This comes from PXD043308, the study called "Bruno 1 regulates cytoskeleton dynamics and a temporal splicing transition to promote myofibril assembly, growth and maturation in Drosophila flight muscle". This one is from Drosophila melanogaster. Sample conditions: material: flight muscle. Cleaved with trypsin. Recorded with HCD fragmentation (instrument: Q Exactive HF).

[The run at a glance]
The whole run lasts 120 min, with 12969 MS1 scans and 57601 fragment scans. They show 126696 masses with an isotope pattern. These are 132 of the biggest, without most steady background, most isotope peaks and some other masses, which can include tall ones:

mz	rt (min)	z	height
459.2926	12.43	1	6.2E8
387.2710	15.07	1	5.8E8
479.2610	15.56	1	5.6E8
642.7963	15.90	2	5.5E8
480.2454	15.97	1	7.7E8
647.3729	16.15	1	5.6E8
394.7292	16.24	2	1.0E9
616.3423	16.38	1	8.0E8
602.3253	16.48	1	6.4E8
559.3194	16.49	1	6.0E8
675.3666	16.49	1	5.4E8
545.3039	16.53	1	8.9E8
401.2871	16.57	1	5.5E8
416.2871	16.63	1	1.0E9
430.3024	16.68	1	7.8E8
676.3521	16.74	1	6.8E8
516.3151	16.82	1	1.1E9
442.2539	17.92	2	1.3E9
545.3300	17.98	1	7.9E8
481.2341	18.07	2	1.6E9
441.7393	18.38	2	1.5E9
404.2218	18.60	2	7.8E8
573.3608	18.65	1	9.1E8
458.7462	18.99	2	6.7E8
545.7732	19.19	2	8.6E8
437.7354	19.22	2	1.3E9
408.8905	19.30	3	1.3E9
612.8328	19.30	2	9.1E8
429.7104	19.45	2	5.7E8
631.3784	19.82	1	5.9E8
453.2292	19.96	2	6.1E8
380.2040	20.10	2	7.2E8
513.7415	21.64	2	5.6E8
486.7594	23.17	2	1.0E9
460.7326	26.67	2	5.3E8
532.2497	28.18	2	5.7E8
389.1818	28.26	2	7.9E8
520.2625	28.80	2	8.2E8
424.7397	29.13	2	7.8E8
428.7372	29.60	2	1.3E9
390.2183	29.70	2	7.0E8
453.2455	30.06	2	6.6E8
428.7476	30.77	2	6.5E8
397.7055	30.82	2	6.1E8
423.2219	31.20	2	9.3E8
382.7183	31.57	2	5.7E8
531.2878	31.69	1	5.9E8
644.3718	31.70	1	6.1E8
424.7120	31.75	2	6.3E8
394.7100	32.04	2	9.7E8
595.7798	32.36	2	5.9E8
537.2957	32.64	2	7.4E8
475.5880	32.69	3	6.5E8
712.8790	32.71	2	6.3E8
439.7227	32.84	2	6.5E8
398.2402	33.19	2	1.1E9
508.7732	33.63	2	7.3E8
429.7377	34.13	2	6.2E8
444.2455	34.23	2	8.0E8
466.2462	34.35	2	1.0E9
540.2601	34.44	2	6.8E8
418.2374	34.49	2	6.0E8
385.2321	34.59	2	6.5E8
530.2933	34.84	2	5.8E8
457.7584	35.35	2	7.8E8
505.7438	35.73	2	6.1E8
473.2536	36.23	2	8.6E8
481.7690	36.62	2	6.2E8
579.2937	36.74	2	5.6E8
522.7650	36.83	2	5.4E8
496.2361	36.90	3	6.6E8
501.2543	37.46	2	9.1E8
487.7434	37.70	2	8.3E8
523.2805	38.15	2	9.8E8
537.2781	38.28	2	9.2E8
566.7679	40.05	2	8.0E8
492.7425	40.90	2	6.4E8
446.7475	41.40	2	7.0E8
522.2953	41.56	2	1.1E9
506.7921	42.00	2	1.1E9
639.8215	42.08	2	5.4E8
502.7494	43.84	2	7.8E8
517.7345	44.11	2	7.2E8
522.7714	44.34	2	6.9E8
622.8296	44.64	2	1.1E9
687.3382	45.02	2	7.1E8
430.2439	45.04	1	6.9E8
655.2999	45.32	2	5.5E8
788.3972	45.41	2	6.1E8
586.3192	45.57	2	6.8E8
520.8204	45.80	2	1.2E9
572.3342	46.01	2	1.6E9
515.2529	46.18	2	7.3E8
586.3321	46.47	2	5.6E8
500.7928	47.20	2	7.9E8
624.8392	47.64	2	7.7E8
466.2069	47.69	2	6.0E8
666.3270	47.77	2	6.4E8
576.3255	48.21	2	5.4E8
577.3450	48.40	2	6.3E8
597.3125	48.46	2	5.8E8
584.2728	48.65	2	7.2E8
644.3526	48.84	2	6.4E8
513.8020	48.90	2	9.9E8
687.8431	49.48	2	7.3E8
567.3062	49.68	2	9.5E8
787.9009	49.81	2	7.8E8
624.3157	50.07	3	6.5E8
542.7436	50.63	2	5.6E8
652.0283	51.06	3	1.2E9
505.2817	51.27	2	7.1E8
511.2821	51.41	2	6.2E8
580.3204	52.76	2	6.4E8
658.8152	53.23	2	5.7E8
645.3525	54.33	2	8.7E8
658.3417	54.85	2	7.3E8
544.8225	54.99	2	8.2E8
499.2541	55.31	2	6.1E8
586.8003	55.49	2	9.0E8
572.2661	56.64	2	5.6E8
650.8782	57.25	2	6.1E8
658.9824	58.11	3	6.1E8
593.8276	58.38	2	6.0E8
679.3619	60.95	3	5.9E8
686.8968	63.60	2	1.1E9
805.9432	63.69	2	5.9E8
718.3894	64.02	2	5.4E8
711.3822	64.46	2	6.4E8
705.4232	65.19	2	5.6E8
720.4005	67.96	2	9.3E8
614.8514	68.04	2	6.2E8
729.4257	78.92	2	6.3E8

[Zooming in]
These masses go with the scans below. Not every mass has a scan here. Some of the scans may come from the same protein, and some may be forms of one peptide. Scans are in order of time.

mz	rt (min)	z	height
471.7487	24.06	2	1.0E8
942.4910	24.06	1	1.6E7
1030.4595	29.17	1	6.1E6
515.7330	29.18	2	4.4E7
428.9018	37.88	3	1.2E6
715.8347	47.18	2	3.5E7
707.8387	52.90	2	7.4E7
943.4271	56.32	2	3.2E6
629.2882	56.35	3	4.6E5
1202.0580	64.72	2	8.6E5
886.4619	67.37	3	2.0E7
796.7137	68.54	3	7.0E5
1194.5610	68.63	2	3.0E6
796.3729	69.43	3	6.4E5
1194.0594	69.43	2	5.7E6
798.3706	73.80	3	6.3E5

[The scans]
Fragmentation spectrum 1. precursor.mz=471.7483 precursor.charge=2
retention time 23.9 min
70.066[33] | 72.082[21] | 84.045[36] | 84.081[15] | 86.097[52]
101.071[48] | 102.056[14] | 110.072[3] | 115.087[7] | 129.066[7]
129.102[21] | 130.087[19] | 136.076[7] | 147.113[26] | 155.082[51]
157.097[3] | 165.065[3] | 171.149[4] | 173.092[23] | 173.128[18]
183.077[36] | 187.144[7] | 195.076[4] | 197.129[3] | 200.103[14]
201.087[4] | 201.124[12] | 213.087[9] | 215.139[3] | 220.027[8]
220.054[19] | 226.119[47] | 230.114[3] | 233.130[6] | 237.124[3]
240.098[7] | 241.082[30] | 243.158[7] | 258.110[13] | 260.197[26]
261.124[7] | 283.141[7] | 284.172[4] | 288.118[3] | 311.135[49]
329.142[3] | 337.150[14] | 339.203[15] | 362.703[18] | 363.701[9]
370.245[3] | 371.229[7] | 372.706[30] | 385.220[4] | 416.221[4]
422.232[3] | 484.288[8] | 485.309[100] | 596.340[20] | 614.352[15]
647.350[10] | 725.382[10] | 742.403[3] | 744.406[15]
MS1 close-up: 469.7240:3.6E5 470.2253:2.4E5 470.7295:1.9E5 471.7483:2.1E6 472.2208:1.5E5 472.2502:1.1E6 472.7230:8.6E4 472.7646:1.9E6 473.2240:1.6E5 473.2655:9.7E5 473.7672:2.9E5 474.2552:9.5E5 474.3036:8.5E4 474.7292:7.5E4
Marked peaks: 147.113 -> y1, 260.197 -> y2, 485.309 -> y4, 243.158 -> y4 2+, 614.352 -> y5, 742.403 -> y6, 201.087 -> b2, 329.142 -> b3, 129.102 -> y1-H2O, 130.087 -> y1-NH3, 370.245 -> y3-H2O, 371.229 -> y3-NH3, 596.340 -> y5-H2O, 725.382 -> y6-NH3, 362.703 -> y6-H2O 2+, 183.077 -> b2-H2O, 311.135 -> b3-H2O, 102.056 -> a1, 173.092 -> a2, 200.103 -> internal-AQ, 226.119 -> internal-PQ, 230.114 -> internal-QE-CO, 240.098 -> internal-QE-H2O, 258.110 -> internal-QE, 339.203 -> internal-PQI, 70.066 -> imm(P), 84.045 -> imm(E-H2O), 84.081 -> imm(K-NH3), 86.097 -> imm(L/I), 101.071 -> imm(Q)
ID: EAQEPQIK (almost certain, 99%)
From: Succinate dehydrogenase [ubiquinone] iron-sulfur subunit, mitochondrial (SdhB, P21914)

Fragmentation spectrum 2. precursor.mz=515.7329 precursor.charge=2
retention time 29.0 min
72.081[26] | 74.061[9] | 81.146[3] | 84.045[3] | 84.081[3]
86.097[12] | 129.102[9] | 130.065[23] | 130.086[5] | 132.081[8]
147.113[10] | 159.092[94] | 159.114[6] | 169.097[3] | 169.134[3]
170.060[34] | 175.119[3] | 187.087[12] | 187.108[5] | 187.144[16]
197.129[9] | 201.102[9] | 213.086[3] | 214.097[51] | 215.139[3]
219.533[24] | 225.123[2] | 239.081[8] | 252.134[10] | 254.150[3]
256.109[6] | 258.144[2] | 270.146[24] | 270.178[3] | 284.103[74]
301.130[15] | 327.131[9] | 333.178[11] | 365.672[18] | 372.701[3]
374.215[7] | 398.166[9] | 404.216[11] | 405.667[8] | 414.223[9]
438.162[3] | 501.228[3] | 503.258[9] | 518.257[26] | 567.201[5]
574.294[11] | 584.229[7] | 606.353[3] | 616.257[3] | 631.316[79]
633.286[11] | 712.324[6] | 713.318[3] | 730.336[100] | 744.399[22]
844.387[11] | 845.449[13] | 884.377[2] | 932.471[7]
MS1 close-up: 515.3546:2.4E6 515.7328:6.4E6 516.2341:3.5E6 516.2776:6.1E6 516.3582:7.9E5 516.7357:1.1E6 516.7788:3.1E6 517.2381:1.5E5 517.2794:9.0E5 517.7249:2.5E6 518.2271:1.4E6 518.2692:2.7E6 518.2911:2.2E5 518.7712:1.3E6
Marked peaks: 147.113 -> y1, 333.178 -> y3, 404.216 -> y4, 518.257 -> y5, 633.286 -> y6, 730.336 -> y7, 365.672 -> y7 2+, 844.387 -> y8, 301.130 -> b2, 129.102 -> y1-H2O, 130.086 -> y1-NH3, 258.144 -> y2-H2O, 501.228 -> y5-NH3, 616.257 -> y6-NH3, 712.324 -> y7-H2O, 713.318 -> y7-NH3, 284.103 -> b2-NH3, 213.086 -> internal-PD, 327.131 -> internal-NPD, 398.166 -> internal-PDNA, 584.229 -> internal-PDNAGE, 84.045 -> imm(E-H2O), 84.081 -> imm(K-NH3), 159.092 -> imm(W)
ID: WNPDNAGEK (almost certain, 99%)
From: Succinate dehydrogenase [ubiquinone] iron-sulfur subunit, mitochondrial (SdhB, P21914)

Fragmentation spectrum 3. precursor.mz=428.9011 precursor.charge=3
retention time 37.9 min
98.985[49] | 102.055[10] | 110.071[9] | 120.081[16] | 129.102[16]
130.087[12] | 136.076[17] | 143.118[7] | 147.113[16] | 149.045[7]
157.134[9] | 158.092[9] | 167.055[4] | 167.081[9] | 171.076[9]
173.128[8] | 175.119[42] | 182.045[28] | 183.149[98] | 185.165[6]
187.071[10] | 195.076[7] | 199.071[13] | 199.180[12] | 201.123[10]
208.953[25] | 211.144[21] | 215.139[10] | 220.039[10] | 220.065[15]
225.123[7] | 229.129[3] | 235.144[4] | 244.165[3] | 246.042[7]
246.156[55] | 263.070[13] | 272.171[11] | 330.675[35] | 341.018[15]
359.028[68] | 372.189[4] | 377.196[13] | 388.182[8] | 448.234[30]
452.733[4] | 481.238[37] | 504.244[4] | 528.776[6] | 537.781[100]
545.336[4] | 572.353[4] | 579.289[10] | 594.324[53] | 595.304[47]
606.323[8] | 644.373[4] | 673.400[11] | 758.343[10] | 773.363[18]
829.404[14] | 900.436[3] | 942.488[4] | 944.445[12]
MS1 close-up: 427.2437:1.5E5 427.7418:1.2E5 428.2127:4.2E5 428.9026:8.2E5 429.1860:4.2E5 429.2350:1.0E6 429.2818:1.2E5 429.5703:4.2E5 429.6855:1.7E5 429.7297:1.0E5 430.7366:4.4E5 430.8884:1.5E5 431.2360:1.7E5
Marked peaks: 175.119 -> y1, 246.156 -> y2, 504.244 -> y4, 330.675 -> y5 2+, 481.238 -> y8 2+, 537.781 -> y9 2+, 594.324 -> y10 2+, 211.144 -> b2, 158.092 -> y1-NH3, 229.129 -> y2-NH3, 758.343 -> y6-NH3, 944.445 -> y8-NH3, 528.776 -> y9-H2O 2+, 183.149 -> a2, 173.128 -> internal-LS-CO, 201.123 -> internal-LS, 102.055 -> imm(E)
ID: PILSVDREEAR (almost certain, 99%)
From: NADH dehydrogenase [ubiquinone] 1 alpha subcomplex subunit 6 (ND-B14, Q7JZK1)

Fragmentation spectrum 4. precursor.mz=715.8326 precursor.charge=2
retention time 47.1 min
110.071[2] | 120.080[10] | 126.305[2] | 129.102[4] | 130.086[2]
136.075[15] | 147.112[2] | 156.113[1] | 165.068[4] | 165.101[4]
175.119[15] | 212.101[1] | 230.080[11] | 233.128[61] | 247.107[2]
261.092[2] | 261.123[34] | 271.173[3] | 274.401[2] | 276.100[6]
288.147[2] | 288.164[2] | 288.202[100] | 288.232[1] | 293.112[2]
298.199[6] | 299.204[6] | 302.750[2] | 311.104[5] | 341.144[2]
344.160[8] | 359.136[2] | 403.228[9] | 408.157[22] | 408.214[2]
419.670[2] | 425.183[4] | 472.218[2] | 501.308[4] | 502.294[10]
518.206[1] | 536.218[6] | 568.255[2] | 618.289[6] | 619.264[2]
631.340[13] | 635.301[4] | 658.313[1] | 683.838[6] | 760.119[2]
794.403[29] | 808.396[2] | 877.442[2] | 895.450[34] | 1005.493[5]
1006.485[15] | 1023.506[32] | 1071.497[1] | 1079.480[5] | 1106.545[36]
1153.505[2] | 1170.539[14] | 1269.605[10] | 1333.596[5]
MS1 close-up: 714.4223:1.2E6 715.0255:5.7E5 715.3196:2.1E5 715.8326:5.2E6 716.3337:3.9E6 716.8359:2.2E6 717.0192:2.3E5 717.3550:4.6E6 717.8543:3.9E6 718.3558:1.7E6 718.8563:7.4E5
Marked peaks: 175.119 -> y1, 288.202 -> y2, 403.228 -> y3, 502.294 -> y4, 631.340 -> y5, 794.403 -> y6, 895.450 -> y7, 1023.506 -> y8, 1170.539 -> y9, 1333.596 -> y10, 261.123 -> b2, 408.157 -> b3, 536.218 -> b4, 271.173 -> y2-NH3, 877.442 -> y7-H2O, 1005.493 -> y8-H2O, 1006.485 -> y8-NH3, 1106.545 -> y9-CH4SO, 1153.505 -> y9-NH3, 1269.605 -> y10-CH4SO, 344.160 -> b3-CH4SO, 472.218 -> b4-CH4SO, 518.206 -> b4-H2O, 233.128 -> a2, 276.100 -> internal-M[Oxidation]Q, 293.112 -> internal-YE, 311.104 -> internal-YM[Oxidation], 136.075 -> imm(Y)
ID: PYM[Oxidation]QTYEVDLR (almost certain, 99%)
From: Succinate dehydrogenase [ubiquinone] iron-sulfur subunit, mitochondrial (SdhB, P21914)

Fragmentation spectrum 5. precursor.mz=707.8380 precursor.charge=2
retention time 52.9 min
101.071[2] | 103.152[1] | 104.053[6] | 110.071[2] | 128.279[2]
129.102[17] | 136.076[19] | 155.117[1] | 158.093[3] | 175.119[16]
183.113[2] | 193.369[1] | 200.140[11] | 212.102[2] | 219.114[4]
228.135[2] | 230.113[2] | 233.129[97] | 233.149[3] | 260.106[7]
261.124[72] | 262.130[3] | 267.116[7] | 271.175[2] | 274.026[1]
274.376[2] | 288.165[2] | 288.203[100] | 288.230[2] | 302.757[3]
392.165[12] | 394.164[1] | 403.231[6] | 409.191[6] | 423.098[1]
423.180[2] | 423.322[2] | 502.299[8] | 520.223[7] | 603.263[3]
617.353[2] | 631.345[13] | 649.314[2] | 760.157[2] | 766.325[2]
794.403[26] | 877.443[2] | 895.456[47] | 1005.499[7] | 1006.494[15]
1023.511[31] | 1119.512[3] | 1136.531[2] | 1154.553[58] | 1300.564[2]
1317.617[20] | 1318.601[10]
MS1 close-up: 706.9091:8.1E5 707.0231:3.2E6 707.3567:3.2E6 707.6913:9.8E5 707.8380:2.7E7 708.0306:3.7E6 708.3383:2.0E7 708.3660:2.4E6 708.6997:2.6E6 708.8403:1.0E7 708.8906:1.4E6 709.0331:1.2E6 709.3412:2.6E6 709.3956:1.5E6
Against scan 4, this peptide measures about 15.99 Da lighter. The peaks in common include scan 4's y1, y2, y3, y4, y5, y6, y7 and y8. Moved by the same mass: scan 4's b3 to 392.165, b4 to 520.223, y9 to 1154.553, y10 to 1317.617.
Marked peaks: 175.119 -> y1, 288.203 -> y2, 403.231 -> y3, 502.299 -> y4, 631.345 -> y5, 794.403 -> y6, 895.456 -> y7, 1023.511 -> y8, 1154.553 -> y9, 1317.617 -> y10, 261.124 -> b2, 392.165 -> b3, 520.223 -> b4, 158.093 -> y1-NH3, 271.175 -> y2-NH3, 877.443 -> y7-H2O, 1005.499 -> y8-H2O, 1006.494 -> y8-NH3, 603.263 -> b5-H2O, 766.325 -> b6-H2O, 233.129 -> a2, 212.102 -> internal-QT-H2O, 230.113 -> internal-QT, 260.106 -> internal-MQ, 394.164 -> internal-TYE, 101.071 -> imm(Q), 104.053 -> imm(M), 136.076 -> imm(Y)
ID: PYMQTYEVDLR (almost certain, 99%)
From: Succinate dehydrogenase [ubiquinone] iron-sulfur subunit, mitochondrial (SdhB, P21914)

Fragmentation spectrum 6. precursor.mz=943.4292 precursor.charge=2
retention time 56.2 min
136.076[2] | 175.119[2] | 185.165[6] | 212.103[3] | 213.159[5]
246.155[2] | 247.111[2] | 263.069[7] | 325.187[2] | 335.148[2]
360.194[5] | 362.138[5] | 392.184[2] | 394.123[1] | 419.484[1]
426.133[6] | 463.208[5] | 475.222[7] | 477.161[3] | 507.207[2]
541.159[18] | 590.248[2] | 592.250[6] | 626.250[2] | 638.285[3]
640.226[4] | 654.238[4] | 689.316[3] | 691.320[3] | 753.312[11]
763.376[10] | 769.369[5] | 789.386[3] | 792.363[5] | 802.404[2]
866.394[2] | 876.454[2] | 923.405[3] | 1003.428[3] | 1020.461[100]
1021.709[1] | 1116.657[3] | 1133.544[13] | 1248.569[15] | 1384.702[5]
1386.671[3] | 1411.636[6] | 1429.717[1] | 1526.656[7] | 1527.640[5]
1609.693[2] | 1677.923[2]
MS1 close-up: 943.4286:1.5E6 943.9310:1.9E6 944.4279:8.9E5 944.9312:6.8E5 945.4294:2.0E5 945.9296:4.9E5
Marked peaks: 175.119 -> y1, 335.148 -> y2, 463.208 -> y3, 592.250 -> y4, 691.320 -> y5, 792.363 -> y6, 923.405 -> y7, 1020.461 -> y8, 1133.544 -> y9, 1248.569 -> y10, 1411.636 -> y11, 1526.656 -> y12, 213.159 -> b2, 360.194 -> b3, 475.222 -> b4, 638.285 -> b5, 753.312 -> b6, 866.394 -> b7, 1003.428 -> y8-NH3, 1609.693 -> y13-CH4SO, 689.316 -> b6-CH4SO, 185.165 -> a2, 247.111 -> internal-VM[Oxidation], 263.069 -> internal-M[Oxidation]D, 362.138 -> internal-VM[Oxidation]D, 392.184 -> internal-YDI, 394.123 -> internal-DYD, 426.133 -> internal-M[Oxidation]DY, 507.207 -> internal-DYDI, 541.159 -> internal-M[Oxidation]DYD, 136.076 -> imm(Y)
ID: IVM[Oxidation]DYDIPMTVEQC[Carbamidomethyl]R (almost certain, 99%)
From: NADH dehydrogenase [ubiquinone] 1 alpha subcomplex subunit 6 (ND-B14, Q7JZK1)

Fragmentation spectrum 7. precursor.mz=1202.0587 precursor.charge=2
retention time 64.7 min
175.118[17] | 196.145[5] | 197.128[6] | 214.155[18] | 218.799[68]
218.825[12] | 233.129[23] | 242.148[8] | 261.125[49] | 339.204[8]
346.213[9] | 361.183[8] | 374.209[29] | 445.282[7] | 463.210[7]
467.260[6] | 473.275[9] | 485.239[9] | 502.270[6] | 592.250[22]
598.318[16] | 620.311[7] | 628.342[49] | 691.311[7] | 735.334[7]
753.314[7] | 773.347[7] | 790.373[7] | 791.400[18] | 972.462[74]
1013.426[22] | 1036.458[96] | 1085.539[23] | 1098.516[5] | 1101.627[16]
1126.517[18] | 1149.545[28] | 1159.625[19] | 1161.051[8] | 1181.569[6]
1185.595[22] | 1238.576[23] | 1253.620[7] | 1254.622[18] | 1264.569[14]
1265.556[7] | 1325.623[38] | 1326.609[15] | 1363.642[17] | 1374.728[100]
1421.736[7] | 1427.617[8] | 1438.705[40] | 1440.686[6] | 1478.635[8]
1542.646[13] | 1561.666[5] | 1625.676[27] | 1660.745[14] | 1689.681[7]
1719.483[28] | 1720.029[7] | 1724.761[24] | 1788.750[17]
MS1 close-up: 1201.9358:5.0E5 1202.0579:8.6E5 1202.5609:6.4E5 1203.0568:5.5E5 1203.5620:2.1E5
Against scan 6, the neutral mass is about 517.26 Da heavier. The peaks in common include that scan's y1, y3, y4 and y5.
Marked peaks: 175.118 -> y1, 463.210 -> y3, 592.250 -> y4, 691.311 -> y5, 1036.458 -> y8, 1149.545 -> y9, 1264.569 -> y10, 1427.617 -> y11, 1542.646 -> y12, 1689.681 -> y13, 1788.750 -> y14, 242.148 -> b2, 339.204 -> b3, 502.270 -> b4, 1085.539 -> y9-CH4SO, 1724.761 -> y14-CH4SO, 485.239 -> b4-NH3, 598.318 -> b5-NH3, 214.155 -> a2, 374.209 -> internal-IPY, 473.275 -> internal-PYIV, 620.311 -> internal-PYIVM[Oxidation], 735.334 -> internal-PYIVM[Oxidation]D
ID: QIPYIVM[Oxidation]DYDIPM[Oxidation]TVEQC[Carbamidomethyl]R (almost certain, 99%)
From: NADH dehydrogenase [ubiquinone] 1 alpha subcomplex subunit 6 (ND-B14, Q7JZK1)

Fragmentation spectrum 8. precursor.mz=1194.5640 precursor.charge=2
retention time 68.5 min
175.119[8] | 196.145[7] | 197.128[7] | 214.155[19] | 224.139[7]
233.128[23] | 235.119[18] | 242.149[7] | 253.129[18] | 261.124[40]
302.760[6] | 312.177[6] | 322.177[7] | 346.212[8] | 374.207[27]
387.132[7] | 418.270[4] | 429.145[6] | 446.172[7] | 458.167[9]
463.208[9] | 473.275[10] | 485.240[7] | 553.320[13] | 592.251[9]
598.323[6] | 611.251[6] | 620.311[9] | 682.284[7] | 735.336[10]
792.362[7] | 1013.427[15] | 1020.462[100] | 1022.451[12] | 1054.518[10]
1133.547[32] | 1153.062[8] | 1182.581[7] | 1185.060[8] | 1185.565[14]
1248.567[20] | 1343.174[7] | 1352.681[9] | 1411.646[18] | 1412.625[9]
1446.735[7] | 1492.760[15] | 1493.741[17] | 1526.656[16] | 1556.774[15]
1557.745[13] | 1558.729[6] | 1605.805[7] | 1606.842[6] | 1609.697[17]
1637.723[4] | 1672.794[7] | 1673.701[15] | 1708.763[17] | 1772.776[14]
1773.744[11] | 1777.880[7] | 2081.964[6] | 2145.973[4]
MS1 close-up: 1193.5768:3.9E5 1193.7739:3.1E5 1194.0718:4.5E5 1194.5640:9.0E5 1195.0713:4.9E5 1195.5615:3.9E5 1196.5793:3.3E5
Marked peaks: 175.119 -> y1, 463.208 -> y3, 592.251 -> y4, 792.362 -> y6, 1020.462 -> y8, 1133.547 -> y9, 1248.567 -> y10, 1411.646 -> y11, 1526.656 -> y12, 1673.701 -> y13, 1772.776 -> y14, 2145.973 -> y17, 242.149 -> b2, 1609.697 -> y13-CH4SO, 1708.763 -> y14-CH4SO, 2081.964 -> y17-CH4SO, 224.139 -> b2-H2O, 322.177 -> b3-NH3, 485.240 -> b4-NH3, 598.323 -> b5-NH3, 1777.880 -> b15-H2O, 214.155 -> a2, 1185.060 -> precursor-H2O 2+, 1185.565 -> precursor-NH3 2+, 233.128 -> internal-PY-CO, 261.124 -> internal-PY, 374.207 -> internal-IPY, 473.275 -> internal-PYIV, 620.311 -> internal-PYIVM[Oxidation], 735.336 -> internal-PYIVM[Oxidation]D
ID: QIPYIVM[Oxidation]DYDIPMTVEQC[Carbamidomethyl]R with an M+1 precursor (almost certain, 99%)
From: NADH dehydrogenase [ubiquinone] 1 alpha subcomplex subunit 6 (ND-B14, Q7JZK1)

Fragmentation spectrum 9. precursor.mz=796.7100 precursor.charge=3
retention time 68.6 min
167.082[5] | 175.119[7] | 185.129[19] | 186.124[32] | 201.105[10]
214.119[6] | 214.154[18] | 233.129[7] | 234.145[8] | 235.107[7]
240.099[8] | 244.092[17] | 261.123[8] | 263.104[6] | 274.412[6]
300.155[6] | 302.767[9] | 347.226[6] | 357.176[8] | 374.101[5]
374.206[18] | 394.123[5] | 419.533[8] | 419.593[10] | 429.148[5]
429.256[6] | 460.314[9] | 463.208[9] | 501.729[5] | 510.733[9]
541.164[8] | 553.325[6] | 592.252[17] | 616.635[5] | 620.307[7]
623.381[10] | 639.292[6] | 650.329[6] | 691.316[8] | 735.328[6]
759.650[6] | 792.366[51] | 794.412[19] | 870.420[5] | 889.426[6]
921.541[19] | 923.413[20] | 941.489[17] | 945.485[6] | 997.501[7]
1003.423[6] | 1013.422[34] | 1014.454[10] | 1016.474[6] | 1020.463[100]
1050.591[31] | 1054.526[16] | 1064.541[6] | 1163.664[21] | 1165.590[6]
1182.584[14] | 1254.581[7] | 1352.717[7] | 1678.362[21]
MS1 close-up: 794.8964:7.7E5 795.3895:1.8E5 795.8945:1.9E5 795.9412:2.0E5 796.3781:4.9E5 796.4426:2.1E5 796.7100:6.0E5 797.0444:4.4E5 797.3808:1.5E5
Marked peaks: 175.119 -> y1, 463.208 -> y3, 592.252 -> y4, 691.316 -> y5, 792.366 -> y6, 923.413 -> y7, 1020.463 -> y8, 510.733 -> y8 2+, 1254.581 -> b10, 1003.423 -> y8-NH3, 501.729 -> y8-H2O 2+, 214.154 -> a2, 357.176 -> internal-VEQ, 374.206 -> internal-IPY, 394.123 -> internal-DYD, 541.164 -> internal-M[Oxidation]DYD, 620.307 -> internal-PYIVM[Oxidation]
ID: QIPYIVM[Oxidation]DYDIPMTVEQC[Carbamidomethyl]R with an M+1 precursor (highly likely, 90%)
From: NADH dehydrogenase [ubiquinone] 1 alpha subcomplex subunit 6 (ND-B14, Q7JZK1)

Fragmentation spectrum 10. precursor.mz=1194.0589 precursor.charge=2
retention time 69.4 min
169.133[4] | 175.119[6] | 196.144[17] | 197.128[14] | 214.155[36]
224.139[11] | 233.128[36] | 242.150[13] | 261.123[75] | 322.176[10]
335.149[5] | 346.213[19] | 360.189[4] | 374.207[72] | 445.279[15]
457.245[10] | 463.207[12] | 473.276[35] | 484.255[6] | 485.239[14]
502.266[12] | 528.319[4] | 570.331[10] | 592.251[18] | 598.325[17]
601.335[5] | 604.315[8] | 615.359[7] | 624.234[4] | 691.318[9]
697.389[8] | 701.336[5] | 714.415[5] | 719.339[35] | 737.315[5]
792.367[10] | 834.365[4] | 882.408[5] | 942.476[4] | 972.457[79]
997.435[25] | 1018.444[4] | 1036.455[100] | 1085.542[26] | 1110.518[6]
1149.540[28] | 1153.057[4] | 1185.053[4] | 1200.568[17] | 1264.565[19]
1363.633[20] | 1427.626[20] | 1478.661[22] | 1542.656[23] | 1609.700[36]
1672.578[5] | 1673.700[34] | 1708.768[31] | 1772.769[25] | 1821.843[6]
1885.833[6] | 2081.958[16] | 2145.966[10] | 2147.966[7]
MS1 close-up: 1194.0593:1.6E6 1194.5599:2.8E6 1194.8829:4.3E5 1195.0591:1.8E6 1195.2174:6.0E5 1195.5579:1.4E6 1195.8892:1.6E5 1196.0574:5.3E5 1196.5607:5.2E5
Relative to scan 7, the neutral mass is about 16.00 Da lighter. Recurring here: that scan's y3, y4, y5, y8, y9, y10, y11 and y12. Moved by the same mass: that scan's y13 to 1673.700, y14 to 1772.769.
Marked peaks: 175.119 -> y1, 335.149 -> y2, 463.207 -> y3, 592.251 -> y4, 691.318 -> y5, 792.367 -> y6, 1036.455 -> y8, 1149.540 -> y9, 1264.565 -> y10, 1427.626 -> y11, 1542.656 -> y12, 1673.700 -> y13, 1772.769 -> y14, 1885.833 -> y15, 2145.966 -> y17, 242.150 -> b2, 502.266 -> b4, 714.415 -> b6, 972.457 -> y8-CH4SO, 1018.444 -> y8-H2O, 1085.542 -> y9-CH4SO, 1200.568 -> y10-CH4SO, 1363.633 -> y11-CH4SO, 1478.661 -> y12-CH4SO, 1609.700 -> y13-CH4SO, 1708.768 -> y14-CH4SO, 1821.843 -> y15-CH4SO, 2081.958 -> y17-CH4SO, 224.139 -> b2-H2O, 322.176 -> b3-NH3, 484.255 -> b4-H2O, 485.239 -> b4-NH3, 598.325 -> b5-NH3, 697.389 -> b6-NH3, 942.476 -> b8-H2O, 214.155 -> a2, 1185.053 -> precursor-H2O 2+, 233.128 -> internal-PY-CO, 261.123 -> internal-PY, 374.207 -> internal-IPY, 473.276 -> internal-PYIV, 604.315 -> internal-PYIVM, 719.339 -> internal-PYIVMD
ID: QIPYIVMDYDIPM[Oxidation]TVEQC[Carbamidomethyl]R (almost certain, 99%)
From: NADH dehydrogenase [ubiquinone] 1 alpha subcomplex subunit 6 (ND-B14, Q7JZK1)

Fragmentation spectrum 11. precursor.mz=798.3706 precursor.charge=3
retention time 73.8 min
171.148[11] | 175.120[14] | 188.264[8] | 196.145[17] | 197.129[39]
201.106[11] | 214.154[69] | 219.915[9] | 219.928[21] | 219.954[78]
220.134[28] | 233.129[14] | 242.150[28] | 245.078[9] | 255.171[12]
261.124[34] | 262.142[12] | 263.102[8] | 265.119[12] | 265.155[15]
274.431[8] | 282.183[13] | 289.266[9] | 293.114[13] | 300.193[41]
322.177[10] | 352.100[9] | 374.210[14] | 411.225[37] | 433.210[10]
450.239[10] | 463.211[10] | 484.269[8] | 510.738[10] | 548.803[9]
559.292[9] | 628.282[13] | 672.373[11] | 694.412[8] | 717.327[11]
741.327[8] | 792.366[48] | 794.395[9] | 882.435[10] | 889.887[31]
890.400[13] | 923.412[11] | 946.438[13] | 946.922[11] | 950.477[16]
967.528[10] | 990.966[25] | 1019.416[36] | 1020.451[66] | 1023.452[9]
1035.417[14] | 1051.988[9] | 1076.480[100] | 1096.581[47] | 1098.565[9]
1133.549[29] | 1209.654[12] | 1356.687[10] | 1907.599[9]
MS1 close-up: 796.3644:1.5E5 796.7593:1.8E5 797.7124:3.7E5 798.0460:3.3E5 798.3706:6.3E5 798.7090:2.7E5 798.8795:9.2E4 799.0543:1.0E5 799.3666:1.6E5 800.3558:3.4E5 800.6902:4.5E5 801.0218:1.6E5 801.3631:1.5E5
Relative to scan 10, this peptide measures about 5.99 Da heavier. Shared peaks include scan 10's b2, y1, y3 and y6.
Marked peaks: 175.120 -> y1, 463.211 -> y3, 792.366 -> y6, 923.412 -> y7, 1020.451 -> y8, 510.738 -> y8 2+, 1133.549 -> y9, 889.887 -> y14 2+, 946.438 -> y15 2+, 1076.480 -> y17 2+, 242.150 -> b2, 322.177 -> b3-NH3, 214.154 -> a2, 374.210 -> internal-IPY, 741.327 -> internal-PYIVMD[Cation:Na]
ID: QIPYIVMDYDIPMTVEQC[Carbamidomethyl]R and a sodium ion in place of a proton (+21.982 Da), position not fixed by the fragments (highly likely, 90%)
From: NADH dehydrogenase [ubiquinone] 1 alpha subcomplex subunit 6 (ND-B14, Q7JZK1)

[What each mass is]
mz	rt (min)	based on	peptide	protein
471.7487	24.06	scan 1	EAQEPQIK	SdhB
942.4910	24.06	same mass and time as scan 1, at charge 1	EAQEPQIK	SdhB
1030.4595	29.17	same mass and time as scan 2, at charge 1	WNPDNAGEK	SdhB
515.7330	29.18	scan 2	WNPDNAGEK	SdhB
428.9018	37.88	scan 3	PILSVDREEAR	ND-B14
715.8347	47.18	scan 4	PYM[Oxidation]QTYEVDLR	SdhB
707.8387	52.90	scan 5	PYMQTYEVDLR	SdhB
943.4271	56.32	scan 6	IVM[Oxidation]DYDIPMTVEQC[Carbamidomethyl]R	ND-B14
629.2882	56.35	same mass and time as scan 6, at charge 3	IVM[Oxidation]DYDIPMTVEQC[Carbamidomethyl]R	ND-B14
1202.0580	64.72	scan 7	QIPYIVM[Oxidation]DYDIPM[Oxidation]TVEQC[Carbamidomethyl]R	ND-B14
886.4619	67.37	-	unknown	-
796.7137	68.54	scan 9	QIPYIVM[Oxidation]DYDIPMTVEQC[Carbamidomethyl]R with an M+1 precursor	ND-B14
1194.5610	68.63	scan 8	QIPYIVM[Oxidation]DYDIPMTVEQC[Carbamidomethyl]R with an M+1 precursor	ND-B14
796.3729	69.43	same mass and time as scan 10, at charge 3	QIPYIVMDYDIPM[Oxidation]TVEQC[Carbamidomethyl]R	ND-B14
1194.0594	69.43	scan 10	QIPYIVMDYDIPM[Oxidation]TVEQC[Carbamidomethyl]R	ND-B14
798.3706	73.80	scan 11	QIPYIVMDYDIPMTVEQC[Carbamidomethyl]R, carrying a sodium ion in place of a proton (+21.982 Da) at an undetermined site	ND-B14

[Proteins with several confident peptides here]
- Scans 1, 2, 4 and 5: 3 peptides of Succinate dehydrogenase [ubiquinone] iron-sulfur subunit, mitochondrial (SdhB, P21914). These scans cover residues 40-47 and 54-73 of its 297 residues.
- Scans 3, 6, 7, 8, 9, 10 and 11: 3 peptides of NADH dehydrogenase [ubiquinone] 1 alpha subcomplex subunit 6 (ND-B14, Q7JZK1). These scans cover residues 16-26 and 39-57 of its 124 residues.